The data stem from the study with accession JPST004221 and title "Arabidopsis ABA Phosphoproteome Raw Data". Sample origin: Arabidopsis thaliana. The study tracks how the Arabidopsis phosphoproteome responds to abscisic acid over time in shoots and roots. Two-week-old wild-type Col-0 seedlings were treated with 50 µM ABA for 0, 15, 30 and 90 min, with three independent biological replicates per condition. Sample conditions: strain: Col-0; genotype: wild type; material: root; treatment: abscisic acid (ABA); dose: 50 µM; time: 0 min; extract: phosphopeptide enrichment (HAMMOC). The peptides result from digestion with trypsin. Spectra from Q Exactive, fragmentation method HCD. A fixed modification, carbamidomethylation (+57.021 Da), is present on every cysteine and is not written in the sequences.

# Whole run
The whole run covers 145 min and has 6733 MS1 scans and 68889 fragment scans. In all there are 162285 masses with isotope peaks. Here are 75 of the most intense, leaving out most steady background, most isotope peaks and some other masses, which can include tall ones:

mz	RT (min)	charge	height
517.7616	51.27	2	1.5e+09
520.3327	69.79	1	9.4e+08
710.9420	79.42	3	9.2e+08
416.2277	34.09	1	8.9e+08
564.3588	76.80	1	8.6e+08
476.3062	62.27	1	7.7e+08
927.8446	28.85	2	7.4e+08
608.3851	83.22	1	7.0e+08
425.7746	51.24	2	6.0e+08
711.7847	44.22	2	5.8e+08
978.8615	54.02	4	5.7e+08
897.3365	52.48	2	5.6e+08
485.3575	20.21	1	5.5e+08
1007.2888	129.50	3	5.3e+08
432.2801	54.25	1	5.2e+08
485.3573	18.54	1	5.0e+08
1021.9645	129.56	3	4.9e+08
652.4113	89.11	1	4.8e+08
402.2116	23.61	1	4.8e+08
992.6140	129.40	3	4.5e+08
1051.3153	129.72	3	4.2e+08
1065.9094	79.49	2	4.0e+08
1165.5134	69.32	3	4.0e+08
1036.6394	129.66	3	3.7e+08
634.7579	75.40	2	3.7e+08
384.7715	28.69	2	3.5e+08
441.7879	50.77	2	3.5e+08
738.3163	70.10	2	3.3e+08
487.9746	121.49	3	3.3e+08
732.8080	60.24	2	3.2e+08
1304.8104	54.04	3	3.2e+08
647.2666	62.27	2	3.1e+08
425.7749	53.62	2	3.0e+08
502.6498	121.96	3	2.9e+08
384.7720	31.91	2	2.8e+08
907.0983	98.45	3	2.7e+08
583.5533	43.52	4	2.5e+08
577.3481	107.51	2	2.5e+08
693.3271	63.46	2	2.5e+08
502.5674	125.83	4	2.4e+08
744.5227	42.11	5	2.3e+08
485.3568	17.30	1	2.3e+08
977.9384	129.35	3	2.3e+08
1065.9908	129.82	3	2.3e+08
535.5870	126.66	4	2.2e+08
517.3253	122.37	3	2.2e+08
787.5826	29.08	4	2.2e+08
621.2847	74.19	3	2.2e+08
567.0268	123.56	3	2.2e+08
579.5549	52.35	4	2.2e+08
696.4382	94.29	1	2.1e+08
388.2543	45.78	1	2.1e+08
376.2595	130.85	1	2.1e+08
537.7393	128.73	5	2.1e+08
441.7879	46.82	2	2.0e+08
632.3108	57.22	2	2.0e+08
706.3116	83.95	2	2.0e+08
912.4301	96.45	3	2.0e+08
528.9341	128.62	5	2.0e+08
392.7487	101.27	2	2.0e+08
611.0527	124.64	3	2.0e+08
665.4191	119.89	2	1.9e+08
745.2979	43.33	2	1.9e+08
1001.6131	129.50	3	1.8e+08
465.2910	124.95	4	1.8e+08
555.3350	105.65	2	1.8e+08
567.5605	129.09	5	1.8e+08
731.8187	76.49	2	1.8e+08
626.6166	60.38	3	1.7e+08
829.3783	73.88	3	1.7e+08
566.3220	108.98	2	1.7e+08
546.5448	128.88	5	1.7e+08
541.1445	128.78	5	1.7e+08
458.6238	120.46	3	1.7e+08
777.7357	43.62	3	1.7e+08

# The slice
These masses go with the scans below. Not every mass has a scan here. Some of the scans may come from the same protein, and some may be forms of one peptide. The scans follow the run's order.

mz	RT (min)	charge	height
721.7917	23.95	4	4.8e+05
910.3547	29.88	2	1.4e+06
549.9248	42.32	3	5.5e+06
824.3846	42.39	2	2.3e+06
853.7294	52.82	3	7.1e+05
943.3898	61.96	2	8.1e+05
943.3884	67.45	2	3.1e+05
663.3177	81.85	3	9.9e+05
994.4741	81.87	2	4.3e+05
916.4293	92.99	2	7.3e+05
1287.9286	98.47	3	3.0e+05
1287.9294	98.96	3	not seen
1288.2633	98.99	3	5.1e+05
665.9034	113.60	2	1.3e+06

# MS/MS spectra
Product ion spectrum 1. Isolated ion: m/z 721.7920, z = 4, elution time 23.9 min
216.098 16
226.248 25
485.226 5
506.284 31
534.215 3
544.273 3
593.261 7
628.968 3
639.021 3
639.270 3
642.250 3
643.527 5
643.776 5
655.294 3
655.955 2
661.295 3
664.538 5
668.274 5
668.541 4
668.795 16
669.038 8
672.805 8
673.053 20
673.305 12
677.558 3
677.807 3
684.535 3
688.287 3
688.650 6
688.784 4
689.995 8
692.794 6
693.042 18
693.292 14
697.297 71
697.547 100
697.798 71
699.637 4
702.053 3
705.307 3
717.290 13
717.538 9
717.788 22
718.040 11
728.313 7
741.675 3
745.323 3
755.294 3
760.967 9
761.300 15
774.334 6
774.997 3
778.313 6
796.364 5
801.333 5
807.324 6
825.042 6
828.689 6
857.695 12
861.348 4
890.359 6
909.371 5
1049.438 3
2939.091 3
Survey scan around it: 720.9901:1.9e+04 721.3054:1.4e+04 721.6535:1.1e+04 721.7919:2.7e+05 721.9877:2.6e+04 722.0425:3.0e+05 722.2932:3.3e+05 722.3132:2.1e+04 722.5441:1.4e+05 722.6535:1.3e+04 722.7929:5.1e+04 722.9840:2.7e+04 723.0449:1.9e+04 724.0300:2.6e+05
Peak assignments: y4 506.284, y8++ 534.215, y10++ 642.250, y22+++ 861.348, y23+++ 890.359, b2 216.098, b15++ 801.333, b17++ 909.371, y8-H3PO4++ 485.226, y10-H3PO4++ 593.261, parent-H3PO4++++ 697.297, parent-H2O++++ 717.290, parent-NH3++++ 717.538, parent-H3PO4++++ isotope 697.547, parent-H3PO4++++ 2nd isotope 697.798, parent-NH3++++ isotope 717.788, parent-NH3++++ 2nd isotope 718.040
Peptide call: NTSYSHDGANGREPDTDS(ph)RAS(ph)PPHR
P(correct): 0.60

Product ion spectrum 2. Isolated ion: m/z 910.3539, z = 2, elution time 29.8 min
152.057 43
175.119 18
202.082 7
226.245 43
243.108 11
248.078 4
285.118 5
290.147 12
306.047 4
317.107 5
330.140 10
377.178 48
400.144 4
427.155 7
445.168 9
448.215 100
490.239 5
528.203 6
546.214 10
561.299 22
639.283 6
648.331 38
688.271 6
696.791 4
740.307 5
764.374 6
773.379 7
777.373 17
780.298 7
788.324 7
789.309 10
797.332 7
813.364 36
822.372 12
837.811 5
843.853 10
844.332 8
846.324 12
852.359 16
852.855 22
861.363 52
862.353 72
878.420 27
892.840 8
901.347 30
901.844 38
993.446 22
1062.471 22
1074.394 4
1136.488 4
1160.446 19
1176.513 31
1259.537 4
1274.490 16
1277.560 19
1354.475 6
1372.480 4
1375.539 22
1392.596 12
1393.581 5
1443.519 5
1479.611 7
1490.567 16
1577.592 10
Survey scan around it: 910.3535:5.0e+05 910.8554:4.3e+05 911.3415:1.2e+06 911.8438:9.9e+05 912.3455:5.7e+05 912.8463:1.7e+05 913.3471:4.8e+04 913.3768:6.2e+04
Peak assignments: y1 175.119, y2 290.147, y3 377.178, y4 448.215, y5 561.299, y6 648.331, y7 777.373, y8 878.420, y9 993.446, y10 1160.446, y11 1274.490, y12 1375.539, y12++ 688.271, y13 1490.567, y14 1577.592, y15++ 846.324, b3 243.108, b4 330.140, b5 445.168, b6 546.214, b13 1372.480, b14 1443.519, y10-H3PO4 1062.471, y11-H3PO4 1176.513, y12-H3PO4 1277.560, y12-H3PO4++ 639.283, y13-H3PO4 1392.596, y13-H3PO4++ 696.791, y14-H3PO4 1479.611, y14-H3PO4++ 740.307, y14-H2O++ 780.298, y15-H3PO4++ 797.332, y15-NH3++ 837.811, b5-H2O 427.155, b6-H2O 528.203, b11-H3PO4 1074.394, b13-H2O 1354.475, parent-H3PO4++ 861.363, parent-H2O++ 901.347, parent-NH3++ 901.844, internal-NS 202.082, internal-NSD 317.107
Peptide call: GANSDTNS(ph)DTESIASDR
P(correct): 0.99

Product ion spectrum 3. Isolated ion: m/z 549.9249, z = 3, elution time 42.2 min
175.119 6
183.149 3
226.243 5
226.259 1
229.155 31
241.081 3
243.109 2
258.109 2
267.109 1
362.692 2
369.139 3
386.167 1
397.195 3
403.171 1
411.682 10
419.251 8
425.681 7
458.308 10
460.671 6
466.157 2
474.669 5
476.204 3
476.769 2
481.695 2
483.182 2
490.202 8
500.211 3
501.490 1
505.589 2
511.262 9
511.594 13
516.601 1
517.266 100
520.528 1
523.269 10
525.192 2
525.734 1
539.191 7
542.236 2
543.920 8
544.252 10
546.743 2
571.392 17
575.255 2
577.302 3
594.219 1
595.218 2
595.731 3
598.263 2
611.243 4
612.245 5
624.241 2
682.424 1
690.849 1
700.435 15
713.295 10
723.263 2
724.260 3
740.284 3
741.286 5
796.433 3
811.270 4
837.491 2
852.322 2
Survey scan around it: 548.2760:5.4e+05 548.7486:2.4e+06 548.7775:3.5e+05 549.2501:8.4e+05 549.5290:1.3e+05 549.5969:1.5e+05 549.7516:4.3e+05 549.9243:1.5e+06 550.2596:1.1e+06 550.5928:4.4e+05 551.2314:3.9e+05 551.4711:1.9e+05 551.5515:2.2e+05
Peak assignments: y1 175.119, y4 458.308, y5 571.392, y6 700.435, y7 837.491, y7++ 419.251, y8++ 476.769, y10++ 577.302, b7 811.270, b8++ 474.669, b9++ 539.191, b10++ 595.731, b11++ 624.241, y6-H2O 682.424, b4-H3PO4 397.195, b6-H3PO4 598.263, b7-H3PO4 713.295, b8-H3PO4++ 425.681, b8-NH3++ 466.157, b9-H3PO4++ 490.202, b10-H3PO4++ 546.743, b11-H3PO4++ 575.255, parent-H3PO4+++ 517.266, parent-H2O+++ 543.920, parent-NH3+++ 544.252, internal-HE 267.109
Peptide call: RGNS(ph)SNDHELGILR
P(correct): 0.90
Other contenders: RGNSS(ph)NDHELGILR - 0.05
Positional isomers that this scan does not fully resolve.

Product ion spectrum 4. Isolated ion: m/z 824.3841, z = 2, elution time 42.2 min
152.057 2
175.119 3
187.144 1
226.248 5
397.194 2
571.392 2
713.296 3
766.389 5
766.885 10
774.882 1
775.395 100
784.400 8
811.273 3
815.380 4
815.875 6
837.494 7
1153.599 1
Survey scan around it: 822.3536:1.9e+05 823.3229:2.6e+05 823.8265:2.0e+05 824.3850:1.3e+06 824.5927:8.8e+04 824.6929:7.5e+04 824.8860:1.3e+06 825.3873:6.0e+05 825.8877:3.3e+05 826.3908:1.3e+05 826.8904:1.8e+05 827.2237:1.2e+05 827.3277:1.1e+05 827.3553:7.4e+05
Same neutral mass as scan 3, at another charge and at about the same time. Recurring here: that scan's b7, y1, y5 and y7.
Peak assignments: y1 175.119, y5 571.392, y7 837.494, y10 1153.599, b7 811.273, b4-H3PO4 397.194, b7-H3PO4 713.296, parent-H3PO4++ 775.395, parent-H2O++ 815.380, parent-NH3++ 815.875
Peptide call: RGNS(ph)SNDHELGILR
P(correct): 0.85

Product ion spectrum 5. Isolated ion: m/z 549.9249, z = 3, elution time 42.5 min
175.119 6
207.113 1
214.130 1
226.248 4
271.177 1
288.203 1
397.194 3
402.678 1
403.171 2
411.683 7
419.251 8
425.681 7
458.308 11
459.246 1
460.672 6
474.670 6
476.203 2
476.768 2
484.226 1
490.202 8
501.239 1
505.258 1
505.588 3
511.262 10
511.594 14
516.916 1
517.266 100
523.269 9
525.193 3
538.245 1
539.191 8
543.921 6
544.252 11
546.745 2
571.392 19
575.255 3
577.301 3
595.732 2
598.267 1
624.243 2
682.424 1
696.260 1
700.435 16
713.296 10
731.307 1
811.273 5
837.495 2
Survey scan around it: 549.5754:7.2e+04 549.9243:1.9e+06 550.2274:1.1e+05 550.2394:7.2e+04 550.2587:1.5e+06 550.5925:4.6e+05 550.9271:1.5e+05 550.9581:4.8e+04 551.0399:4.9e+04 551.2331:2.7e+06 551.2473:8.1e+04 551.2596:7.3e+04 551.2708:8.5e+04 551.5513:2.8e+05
The same precursor as scan 3 and at about the same time. The peaks in common include that scan's y1, y4, y5, y6, y7, y7++, y8++ and y10++.
Peak assignments: y1 175.119, y2 288.203, y4 458.308, y5 571.392, y6 700.435, y7 837.495, y7++ 419.251, y8++ 476.768, y10++ 577.301, b2 214.130, b7 811.273, b8++ 474.670, b9++ 539.191, b10++ 595.732, b11++ 624.243, y2-NH3 271.177, y6-H2O 682.424, b4-H3PO4 397.194, b5-H3PO4 484.226, b6-H3PO4 598.267, b7-H3PO4 713.296, b8-H3PO4++ 425.681, b9-H3PO4++ 490.202, b10-H3PO4++ 546.745, b11-H3PO4++ 575.255, parent-H3PO4+++ 517.266, parent-H2O+++ 543.921, parent-NH3+++ 544.252
Peptide call: RGNS(ph)SNDHELGILR
P(correct): 0.90
Other contenders: RGNSS(ph)NDHELGILR - 0.05
Positional isomers that this scan does not fully resolve.

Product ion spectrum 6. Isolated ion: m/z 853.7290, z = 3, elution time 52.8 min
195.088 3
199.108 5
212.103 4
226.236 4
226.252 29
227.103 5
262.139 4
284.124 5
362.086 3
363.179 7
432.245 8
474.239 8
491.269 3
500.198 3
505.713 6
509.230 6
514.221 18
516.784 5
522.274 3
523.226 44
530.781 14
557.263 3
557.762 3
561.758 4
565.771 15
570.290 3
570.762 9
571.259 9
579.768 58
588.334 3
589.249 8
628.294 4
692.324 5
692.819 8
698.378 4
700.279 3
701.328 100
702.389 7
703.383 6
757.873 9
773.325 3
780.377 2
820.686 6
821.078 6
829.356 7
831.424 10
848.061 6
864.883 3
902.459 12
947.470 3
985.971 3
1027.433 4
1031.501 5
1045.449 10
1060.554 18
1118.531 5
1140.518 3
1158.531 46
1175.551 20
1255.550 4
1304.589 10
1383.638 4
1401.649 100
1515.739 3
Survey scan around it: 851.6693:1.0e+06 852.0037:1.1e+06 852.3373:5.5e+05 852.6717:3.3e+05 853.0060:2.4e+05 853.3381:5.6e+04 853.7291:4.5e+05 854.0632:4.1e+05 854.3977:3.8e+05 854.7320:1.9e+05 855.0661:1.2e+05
Peak assignments: y2 262.139, y4 432.245, y6 588.334, y9 831.424, y10 902.459, y11 1031.501, y12 1118.531, y13 1175.551, y14 1304.589, y15 1401.649, y15++ 701.328, y16++ 757.873, y21++ 985.971, b2 195.088, b3 362.086, b5 589.249, b10 1045.449, b10++ 523.226, b11 1158.531, b11++ 579.768, b12++ 628.294, b13++ 692.819, b16++ 829.356, b17++ 864.883, y15-H2O 1383.638, y15-H2O++ 692.324, b4-H3PO4 363.179, b5-H3PO4 491.269, b10-H3PO4 947.470, b10-H2O 1027.433, b10-H3PO4++ 474.239, b10-H2O++ 514.221, b11-H3PO4 1060.554, b11-H2O 1140.518, b11-H3PO4++ 530.781, b11-H2O++ 570.762, b11-NH3++ 571.259, b16-H3PO4++ 780.377, parent-H3PO4+++ 821.078, parent-NH3+++ 848.061, internal-PE-CO 199.108, internal-PN 212.103, internal-PE 227.103, internal-PEG 284.124, internal-PEGSE 500.198, internal-PNSSAI 570.290
Peptide call: HGS(ph)VKPNSSAIPEGSEAEGGGVGLDK
P(correct): 0.99

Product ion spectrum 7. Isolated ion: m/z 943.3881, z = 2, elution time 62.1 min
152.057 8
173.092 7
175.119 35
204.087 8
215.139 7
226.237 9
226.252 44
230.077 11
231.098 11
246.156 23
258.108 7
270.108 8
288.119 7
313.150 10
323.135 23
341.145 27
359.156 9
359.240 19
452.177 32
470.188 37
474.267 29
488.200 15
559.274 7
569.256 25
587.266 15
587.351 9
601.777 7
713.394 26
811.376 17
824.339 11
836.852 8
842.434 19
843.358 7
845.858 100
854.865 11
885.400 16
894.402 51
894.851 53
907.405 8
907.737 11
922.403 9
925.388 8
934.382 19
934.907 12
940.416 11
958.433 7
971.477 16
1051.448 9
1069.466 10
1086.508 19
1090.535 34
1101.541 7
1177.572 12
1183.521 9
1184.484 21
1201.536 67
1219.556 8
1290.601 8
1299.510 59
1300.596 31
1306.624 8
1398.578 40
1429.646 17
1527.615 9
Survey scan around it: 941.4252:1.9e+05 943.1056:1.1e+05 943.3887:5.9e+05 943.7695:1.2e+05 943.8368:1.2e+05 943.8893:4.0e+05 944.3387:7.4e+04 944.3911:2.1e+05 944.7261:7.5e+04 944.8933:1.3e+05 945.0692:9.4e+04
Peak assignments: y1 175.119, y2 246.156, y3 359.240, y4 474.267, y5 587.351, y7 811.376, y8 940.416, y9 1069.466, y10 1184.484, y11 1299.510, y12 1398.578, y13 1527.615, b3 258.108, b4 359.156, b5 488.200, b6 587.266, y7-H3PO4 713.394, y8-H3PO4 842.434, y8-H2O 922.403, y9-H3PO4 971.477, y9-H2O 1051.448, y10-H3PO4 1086.508, y11-H3PO4 1201.536, y12-H3PO4 1300.596, y13-H3PO4 1429.646, b4-H2O 341.145, b5-H2O 470.188, b6-H2O 569.256, a2 173.092, a6 559.274, parent-H3PO4++ 894.402, parent-H2O++ 934.382, internal-TE 231.098, internal-GTE-H2O 270.108, internal-GTE 288.119
Peptide call: EAGTEVDDEEGS(ph)IDLAR
P(correct): 0.99

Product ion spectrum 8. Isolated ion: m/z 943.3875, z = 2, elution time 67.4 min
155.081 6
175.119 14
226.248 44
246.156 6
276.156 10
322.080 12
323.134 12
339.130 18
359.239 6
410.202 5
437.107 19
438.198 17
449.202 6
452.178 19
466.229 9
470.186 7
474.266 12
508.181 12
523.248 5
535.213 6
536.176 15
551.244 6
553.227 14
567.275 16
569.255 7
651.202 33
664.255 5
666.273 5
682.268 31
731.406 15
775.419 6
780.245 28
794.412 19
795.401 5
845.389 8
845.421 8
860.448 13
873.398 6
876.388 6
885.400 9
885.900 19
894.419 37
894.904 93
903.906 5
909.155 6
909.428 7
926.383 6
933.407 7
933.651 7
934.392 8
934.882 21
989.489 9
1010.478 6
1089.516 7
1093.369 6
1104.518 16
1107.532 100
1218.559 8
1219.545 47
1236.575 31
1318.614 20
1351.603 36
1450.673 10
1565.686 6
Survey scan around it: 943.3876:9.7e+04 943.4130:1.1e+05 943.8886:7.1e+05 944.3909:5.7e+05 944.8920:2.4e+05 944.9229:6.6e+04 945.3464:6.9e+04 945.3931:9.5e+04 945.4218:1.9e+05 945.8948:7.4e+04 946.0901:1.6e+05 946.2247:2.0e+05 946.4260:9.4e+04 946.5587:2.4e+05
The same precursor as scan 7, but 5 min later. A modification may sit on another residue here, which would move the fragments between the two sites. Shared peaks include scan 7's y1, y2, y3 and y4.
Peak assignments: y1 175.119, y2 246.156, y3 359.239, y4 474.266, y7 731.406, y8 860.448, y9 989.489, y10 1104.518, y11 1219.545, y12 1318.614, b5-H3PO4 470.186, b6-H3PO4 569.255, parent-H2O++ 934.392, parent-NH3++ 934.882
Peptide call: EAGT(ph)EVDDEEGSIDLAR
P(correct): 0.99

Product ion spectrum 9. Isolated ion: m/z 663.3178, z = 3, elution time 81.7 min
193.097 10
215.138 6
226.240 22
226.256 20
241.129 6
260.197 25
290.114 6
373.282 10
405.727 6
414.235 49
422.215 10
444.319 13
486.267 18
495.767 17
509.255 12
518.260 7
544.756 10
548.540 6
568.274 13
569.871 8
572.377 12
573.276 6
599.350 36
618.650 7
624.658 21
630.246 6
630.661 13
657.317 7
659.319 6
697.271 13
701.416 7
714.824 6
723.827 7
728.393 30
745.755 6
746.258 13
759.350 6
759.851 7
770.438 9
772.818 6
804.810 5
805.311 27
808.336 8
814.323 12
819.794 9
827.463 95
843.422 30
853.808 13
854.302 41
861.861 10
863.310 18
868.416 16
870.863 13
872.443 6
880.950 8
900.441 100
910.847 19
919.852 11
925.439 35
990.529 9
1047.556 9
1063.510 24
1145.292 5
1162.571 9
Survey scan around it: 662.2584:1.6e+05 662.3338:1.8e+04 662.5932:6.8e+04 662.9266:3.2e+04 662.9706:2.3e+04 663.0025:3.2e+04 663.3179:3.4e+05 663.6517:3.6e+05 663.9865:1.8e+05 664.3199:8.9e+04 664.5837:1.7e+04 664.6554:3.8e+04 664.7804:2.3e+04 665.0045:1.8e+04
Peak assignments: y2 260.197, y3 373.282, y4 444.319, y5 572.377, y6 701.416, y7 868.416, y8 925.439, y9++ 544.756, b4 486.267, b5 599.350, b6 728.393, b7 843.422, b7++ 422.215, b8 900.441, b9 1063.510, b13++ 772.818, b14++ 808.336, y7-H3PO4 770.438, y8-H3PO4 827.463, y8-H3PO4++ 414.235, y9-H3PO4 990.529, y9-H3PO4++ 495.767, y10-H3PO4 1047.556, y11-H3PO4 1162.571, b2-NH3 241.129, b13-H3PO4++ 723.827, b14-H3PO4++ 759.350, a8 872.443, parent-H3PO4+++ 630.661, parent-H2O+++ 657.317, b14-H3PO4++ isotope 759.851
Peptide call: TRLDLEDGYGS(ph)EQALIK
P(correct): 0.99

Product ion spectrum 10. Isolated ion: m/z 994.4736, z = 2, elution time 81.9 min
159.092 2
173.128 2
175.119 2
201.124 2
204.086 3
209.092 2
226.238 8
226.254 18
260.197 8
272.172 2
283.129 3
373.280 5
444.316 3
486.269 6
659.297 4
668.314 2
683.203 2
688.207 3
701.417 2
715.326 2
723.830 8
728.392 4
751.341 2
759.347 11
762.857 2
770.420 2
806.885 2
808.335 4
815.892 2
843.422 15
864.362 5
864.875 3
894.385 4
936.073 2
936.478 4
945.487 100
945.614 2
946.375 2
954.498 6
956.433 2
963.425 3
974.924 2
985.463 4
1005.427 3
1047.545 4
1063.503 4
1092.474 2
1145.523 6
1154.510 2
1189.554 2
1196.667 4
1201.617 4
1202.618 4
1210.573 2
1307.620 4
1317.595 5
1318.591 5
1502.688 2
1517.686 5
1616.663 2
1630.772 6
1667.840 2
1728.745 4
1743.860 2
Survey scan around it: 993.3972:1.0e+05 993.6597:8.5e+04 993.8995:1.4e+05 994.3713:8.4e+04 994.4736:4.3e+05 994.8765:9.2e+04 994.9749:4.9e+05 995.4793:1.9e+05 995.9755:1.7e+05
The same neutral mass as scan 9, at another charge and at about the same time. The peaks in common include scan 9's b6, b7, b9, b14++, y2, y3, y4 and y6.
Peak assignments: y2 260.197, y3 373.280, y4 444.316, y6 701.417, y10 1145.523, y13 1502.688, b4 486.269, b6 728.392, b7 843.422, b9 1063.503, b14++ 808.335, b15 1728.745, b15++ 864.875, y10-H3PO4 1047.545, b11-H3PO4 1189.554, b12-H3PO4 1318.591, b13-H3PO4++ 723.830, b14-H3PO4 1517.686, b14-H3PO4++ 759.347, b15-H3PO4 1630.772, b15-H3PO4++ 815.892, b16-H3PO4 1743.860, parent-H3PO4++ 945.487, parent-H2O++ 985.463
Peptide call: TRLDLEDGYGS(ph)EQALIK
P(correct): 0.99

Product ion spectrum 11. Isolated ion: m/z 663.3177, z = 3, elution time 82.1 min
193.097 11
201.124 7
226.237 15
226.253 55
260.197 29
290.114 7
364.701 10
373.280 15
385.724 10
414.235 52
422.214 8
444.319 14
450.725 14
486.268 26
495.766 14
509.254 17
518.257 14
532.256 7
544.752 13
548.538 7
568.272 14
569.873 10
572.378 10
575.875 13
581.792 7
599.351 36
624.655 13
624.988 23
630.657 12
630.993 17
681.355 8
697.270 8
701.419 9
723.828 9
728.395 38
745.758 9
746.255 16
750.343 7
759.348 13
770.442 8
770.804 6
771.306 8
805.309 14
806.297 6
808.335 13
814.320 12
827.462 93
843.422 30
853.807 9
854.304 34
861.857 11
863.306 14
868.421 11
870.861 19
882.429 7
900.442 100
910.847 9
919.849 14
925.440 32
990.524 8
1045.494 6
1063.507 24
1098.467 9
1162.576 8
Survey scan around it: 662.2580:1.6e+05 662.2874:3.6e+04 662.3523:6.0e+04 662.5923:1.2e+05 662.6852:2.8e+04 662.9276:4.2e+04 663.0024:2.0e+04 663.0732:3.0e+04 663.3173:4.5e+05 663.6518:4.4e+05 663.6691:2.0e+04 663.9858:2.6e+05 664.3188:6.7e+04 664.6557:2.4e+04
Same precursor as scan 9 and at about the same time. Shared peaks include that scan's y2, y3, y4, y5, y6, y7, y8 and y9++.
Peak assignments: y2 260.197, y3 373.280, y4 444.319, y5 572.378, y6 701.419, y7 868.421, y8 925.440, y9++ 544.752, b4 486.268, b5 599.351, b6 728.395, b6++ 364.701, b7 843.422, b7++ 422.214, b8 900.442, b8++ 450.725, b9 1063.507, b9++ 532.256, b14++ 808.335, y7-H3PO4 770.442, y7-H3PO4++ 385.724, y8-H3PO4 827.462, y8-H3PO4++ 414.235, y9-H3PO4 990.524, y9-H3PO4++ 495.766, y11-H3PO4 1162.576, y11-H3PO4++ 581.792, b8-H2O 882.429, b9-H2O 1045.494, b13-H3PO4++ 723.828, b14-H3PO4++ 759.348, parent-H3PO4+++ 630.657, parent-H3PO4+++ isotope 630.993
Peptide call: TRLDLEDGYGS(ph)EQALIK
P(correct): 0.99

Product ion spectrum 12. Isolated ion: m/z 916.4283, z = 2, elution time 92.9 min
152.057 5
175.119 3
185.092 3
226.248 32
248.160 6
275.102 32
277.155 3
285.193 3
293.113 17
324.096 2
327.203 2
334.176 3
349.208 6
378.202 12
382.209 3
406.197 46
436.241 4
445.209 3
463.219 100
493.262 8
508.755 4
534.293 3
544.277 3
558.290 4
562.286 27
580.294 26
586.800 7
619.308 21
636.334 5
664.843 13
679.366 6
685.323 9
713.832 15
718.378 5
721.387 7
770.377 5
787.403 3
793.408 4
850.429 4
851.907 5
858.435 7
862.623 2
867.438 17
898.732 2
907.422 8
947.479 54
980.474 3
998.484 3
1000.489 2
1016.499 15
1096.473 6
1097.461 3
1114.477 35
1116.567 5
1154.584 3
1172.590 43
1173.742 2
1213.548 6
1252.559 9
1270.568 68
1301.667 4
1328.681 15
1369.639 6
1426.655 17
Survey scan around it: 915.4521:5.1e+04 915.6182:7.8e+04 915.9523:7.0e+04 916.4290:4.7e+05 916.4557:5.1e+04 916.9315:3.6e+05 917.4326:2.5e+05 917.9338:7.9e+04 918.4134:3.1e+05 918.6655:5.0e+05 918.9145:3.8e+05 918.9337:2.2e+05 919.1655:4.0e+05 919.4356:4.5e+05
Peak assignments: y2 248.160, y3 349.208, y4 436.241, y5 493.262, y6 580.294, y7 679.366, y8 793.408, y9 850.429, y10 947.479, y11 1114.477, y12 1213.548, y13 1270.568, y14 1369.639, y14++ 685.323, y15 1426.655, y15++ 713.832, y16++ 770.377, y17++ 851.907, b2 293.113, b3 406.197, b4 463.219, b5 562.286, b6 619.308, b7 718.378, b12 1252.559, y11-H3PO4 1016.499, y11-H2O 1096.473, y11-NH3 1097.461, y11-H3PO4++ 508.755, y12-H3PO4++ 558.290, y13-H3PO4 1172.590, y13-H3PO4++ 586.800, y14-H3PO4++ 636.334, y15-H3PO4 1328.681, y15-H3PO4++ 664.843, y16-H3PO4++ 721.387, b2-H2O 275.102, b4-H2O 445.209, b5-H2O 544.277, b8-H3PO4 787.403, b12-H3PO4 1154.584, a3 378.202, a5 534.293, parent-H3PO4++ 867.438, parent-H2O++ 907.422, internal-YL 277.155, internal-GVS(ph) 324.096, internal-LGVG 327.203, internal-YLG 334.176
Peptide call: (ac)-SYLGVGVS(ph)PGNVSGSTTK
P(correct): 0.99

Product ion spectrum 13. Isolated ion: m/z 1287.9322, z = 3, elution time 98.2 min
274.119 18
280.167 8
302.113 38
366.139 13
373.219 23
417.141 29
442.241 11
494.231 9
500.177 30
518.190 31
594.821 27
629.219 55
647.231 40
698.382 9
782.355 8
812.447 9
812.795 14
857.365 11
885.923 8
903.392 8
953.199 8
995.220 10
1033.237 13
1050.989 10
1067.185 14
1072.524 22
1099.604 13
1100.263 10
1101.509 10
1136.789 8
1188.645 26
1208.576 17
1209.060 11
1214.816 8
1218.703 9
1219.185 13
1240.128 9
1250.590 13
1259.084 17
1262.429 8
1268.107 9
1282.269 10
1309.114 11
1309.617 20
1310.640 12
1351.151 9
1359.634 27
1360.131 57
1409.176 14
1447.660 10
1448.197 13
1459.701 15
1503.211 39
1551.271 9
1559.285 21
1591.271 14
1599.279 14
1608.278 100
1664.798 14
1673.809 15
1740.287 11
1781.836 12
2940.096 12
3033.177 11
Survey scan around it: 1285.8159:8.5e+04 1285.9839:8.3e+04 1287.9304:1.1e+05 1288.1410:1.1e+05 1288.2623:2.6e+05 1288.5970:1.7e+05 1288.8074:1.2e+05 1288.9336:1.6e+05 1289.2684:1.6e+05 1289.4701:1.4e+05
Peak assignments: y3 373.219, y6 782.355, y11 1310.640, y16++ 885.923, y19++ 1050.989, y20++ 1101.509, y24++ 1309.114, y25++ 1359.634, y26++ 1409.176, y27++ 1459.701, y28++ 1503.211, y30++ 1608.278, b2 302.113, b3 417.141, b4 518.190, b5 647.231, b7 857.365, b13 1447.660, y4-H3PO4 442.241, y7-H3PO4 812.447, y30-H3PO4++ 1559.285, y30-H2O++ 1599.279, b4-H2O 500.177, b5-H2O 629.219, a2 274.119, y24++ isotope 1309.617, y25++ isotope 1360.131
Peptide call: DWDTEPLSTVTTTNVTNSESSSAQLSSLQNKS(ph)PTR
P(correct): 0.98

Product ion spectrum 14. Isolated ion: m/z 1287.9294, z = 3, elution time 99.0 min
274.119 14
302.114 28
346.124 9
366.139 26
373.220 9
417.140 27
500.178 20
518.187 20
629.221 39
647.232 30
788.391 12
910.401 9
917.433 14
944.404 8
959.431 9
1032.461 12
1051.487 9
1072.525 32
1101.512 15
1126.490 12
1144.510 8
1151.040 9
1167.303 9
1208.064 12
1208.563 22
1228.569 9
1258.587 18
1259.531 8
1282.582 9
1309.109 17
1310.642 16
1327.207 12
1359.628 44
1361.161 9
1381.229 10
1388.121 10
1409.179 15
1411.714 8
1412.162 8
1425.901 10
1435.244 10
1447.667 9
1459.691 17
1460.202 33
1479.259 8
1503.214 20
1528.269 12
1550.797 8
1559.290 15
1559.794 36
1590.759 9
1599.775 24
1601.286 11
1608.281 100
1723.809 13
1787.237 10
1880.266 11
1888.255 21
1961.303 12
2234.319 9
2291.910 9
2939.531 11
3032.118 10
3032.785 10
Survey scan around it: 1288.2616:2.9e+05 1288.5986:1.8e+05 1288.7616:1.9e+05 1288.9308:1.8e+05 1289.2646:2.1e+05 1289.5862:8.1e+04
Same precursor as scan 13. Recurring here: that scan's y11, y20++, y24++, y25++, y26++, y27++, y28++ and y30++.
Peak assignments: y3 373.220, y7 910.401, y11 1310.642, y20++ 1101.512, y21++ 1151.040, y22++ 1208.064, y23++ 1258.587, y24++ 1309.109, y25++ 1359.628, y26++ 1409.179, y27++ 1459.691, y28++ 1503.214, y30++ 1608.281, b2 302.114, b3 417.140, b4 518.187, b5 647.232, b8 944.404, b10 1144.510, b13 1447.667, y30-H3PO4++ 1559.290, y30-NH3++ 1599.775, b4-H2O 500.178, b5-H2O 629.221, b10-H2O 1126.490, a2 274.119, internal-DTE 346.124, y22++ isotope 1208.563, y27++ isotope 1460.202, y30-H3PO4++ isotope 1559.794
Peptide call: DWDTEPLSTVTTTNVTNSESSSAQLSSLQNKS(ph)PTR
P(correct): 0.80

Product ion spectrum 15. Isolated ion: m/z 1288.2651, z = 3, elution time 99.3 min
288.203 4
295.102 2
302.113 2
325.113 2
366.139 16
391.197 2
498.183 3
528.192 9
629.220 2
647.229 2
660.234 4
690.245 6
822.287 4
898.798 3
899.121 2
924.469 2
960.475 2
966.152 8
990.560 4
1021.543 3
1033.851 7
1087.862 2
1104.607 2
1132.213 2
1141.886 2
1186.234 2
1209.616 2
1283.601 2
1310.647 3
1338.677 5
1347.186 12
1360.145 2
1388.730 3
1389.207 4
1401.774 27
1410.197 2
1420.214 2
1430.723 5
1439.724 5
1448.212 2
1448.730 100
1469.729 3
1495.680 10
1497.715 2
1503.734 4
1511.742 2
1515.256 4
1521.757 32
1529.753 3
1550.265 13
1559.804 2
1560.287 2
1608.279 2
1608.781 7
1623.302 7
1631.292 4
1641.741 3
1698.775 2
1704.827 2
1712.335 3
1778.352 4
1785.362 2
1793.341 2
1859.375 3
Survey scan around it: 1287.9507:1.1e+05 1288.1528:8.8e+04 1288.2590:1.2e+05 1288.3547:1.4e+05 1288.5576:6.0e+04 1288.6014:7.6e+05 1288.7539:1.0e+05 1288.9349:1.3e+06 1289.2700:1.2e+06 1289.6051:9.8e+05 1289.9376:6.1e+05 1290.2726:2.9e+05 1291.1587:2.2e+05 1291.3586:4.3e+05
Peak assignments: y11 1310.647, y30++ 1608.279, b2 302.113, b5 647.229, y23-H3PO4++ 1209.616, b5-H2O 629.220, y30++ isotope 1608.781
Peptide call: DWDTEPLSTVTTTNVTNSESSSAQLSSLQNKS(ph)PTR picked at isotope +1
P(correct): 0.40

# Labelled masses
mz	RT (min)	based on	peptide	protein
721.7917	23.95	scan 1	NTSYSHDGANGREPDTDS(ph)RAS(ph)PPHR (uncertain)	EREX, if the peptide is right
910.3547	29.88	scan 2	GANSDTNS(ph)DTESIASDR	RBOHD
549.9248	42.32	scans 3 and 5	RGNS(ph)SNDHELGILR (site uncertain)	RBOHD
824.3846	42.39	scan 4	RGNS(ph)SNDHELGILR	RBOHD
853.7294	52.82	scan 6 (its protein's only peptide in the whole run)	HGS(ph)VKPNSSAIPEGSEAEGGGVGLDK	CRK5 (rests on one peptide)
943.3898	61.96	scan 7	EAGTEVDDEEGS(ph)IDLAR	EREX
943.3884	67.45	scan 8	EAGT(ph)EVDDEEGSIDLAR	EREX
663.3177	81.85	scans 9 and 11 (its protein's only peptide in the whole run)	TRLDLEDGYGS(ph)EQALIK	GOS11 (rests on one peptide)
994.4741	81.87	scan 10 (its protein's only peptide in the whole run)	TRLDLEDGYGS(ph)EQALIK	GOS11 (rests on one peptide)
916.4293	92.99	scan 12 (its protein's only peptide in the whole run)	(ac)-SYLGVGVS(ph)PGNVSGSTTK	At2g35760 (rests on one peptide)
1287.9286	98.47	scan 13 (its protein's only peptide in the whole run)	DWDTEPLSTVTTTNVTNSESSSAQLSSLQNKS(ph)PTR	SAC3A (rests on one peptide)
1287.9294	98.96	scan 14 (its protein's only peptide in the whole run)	DWDTEPLSTVTTTNVTNSESSSAQLSSLQNKS(ph)PTR (uncertain)	SAC3A, if the peptide is right (rests on one peptide)
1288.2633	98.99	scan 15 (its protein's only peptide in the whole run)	DWDTEPLSTVTTTNVTNSESSSAQLSSLQNKS(ph)PTR picked at isotope +1 (only a guess)	SAC3A, if the peptide is right (rests on one peptide)
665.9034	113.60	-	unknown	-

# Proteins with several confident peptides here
- Scans 2, 3, 4 and 5: 2 peptides of Respiratory burst oxidase homolog protein D (RBOHD, Q9FIJ0). These scans cover residues 5-35 of its 921 residues.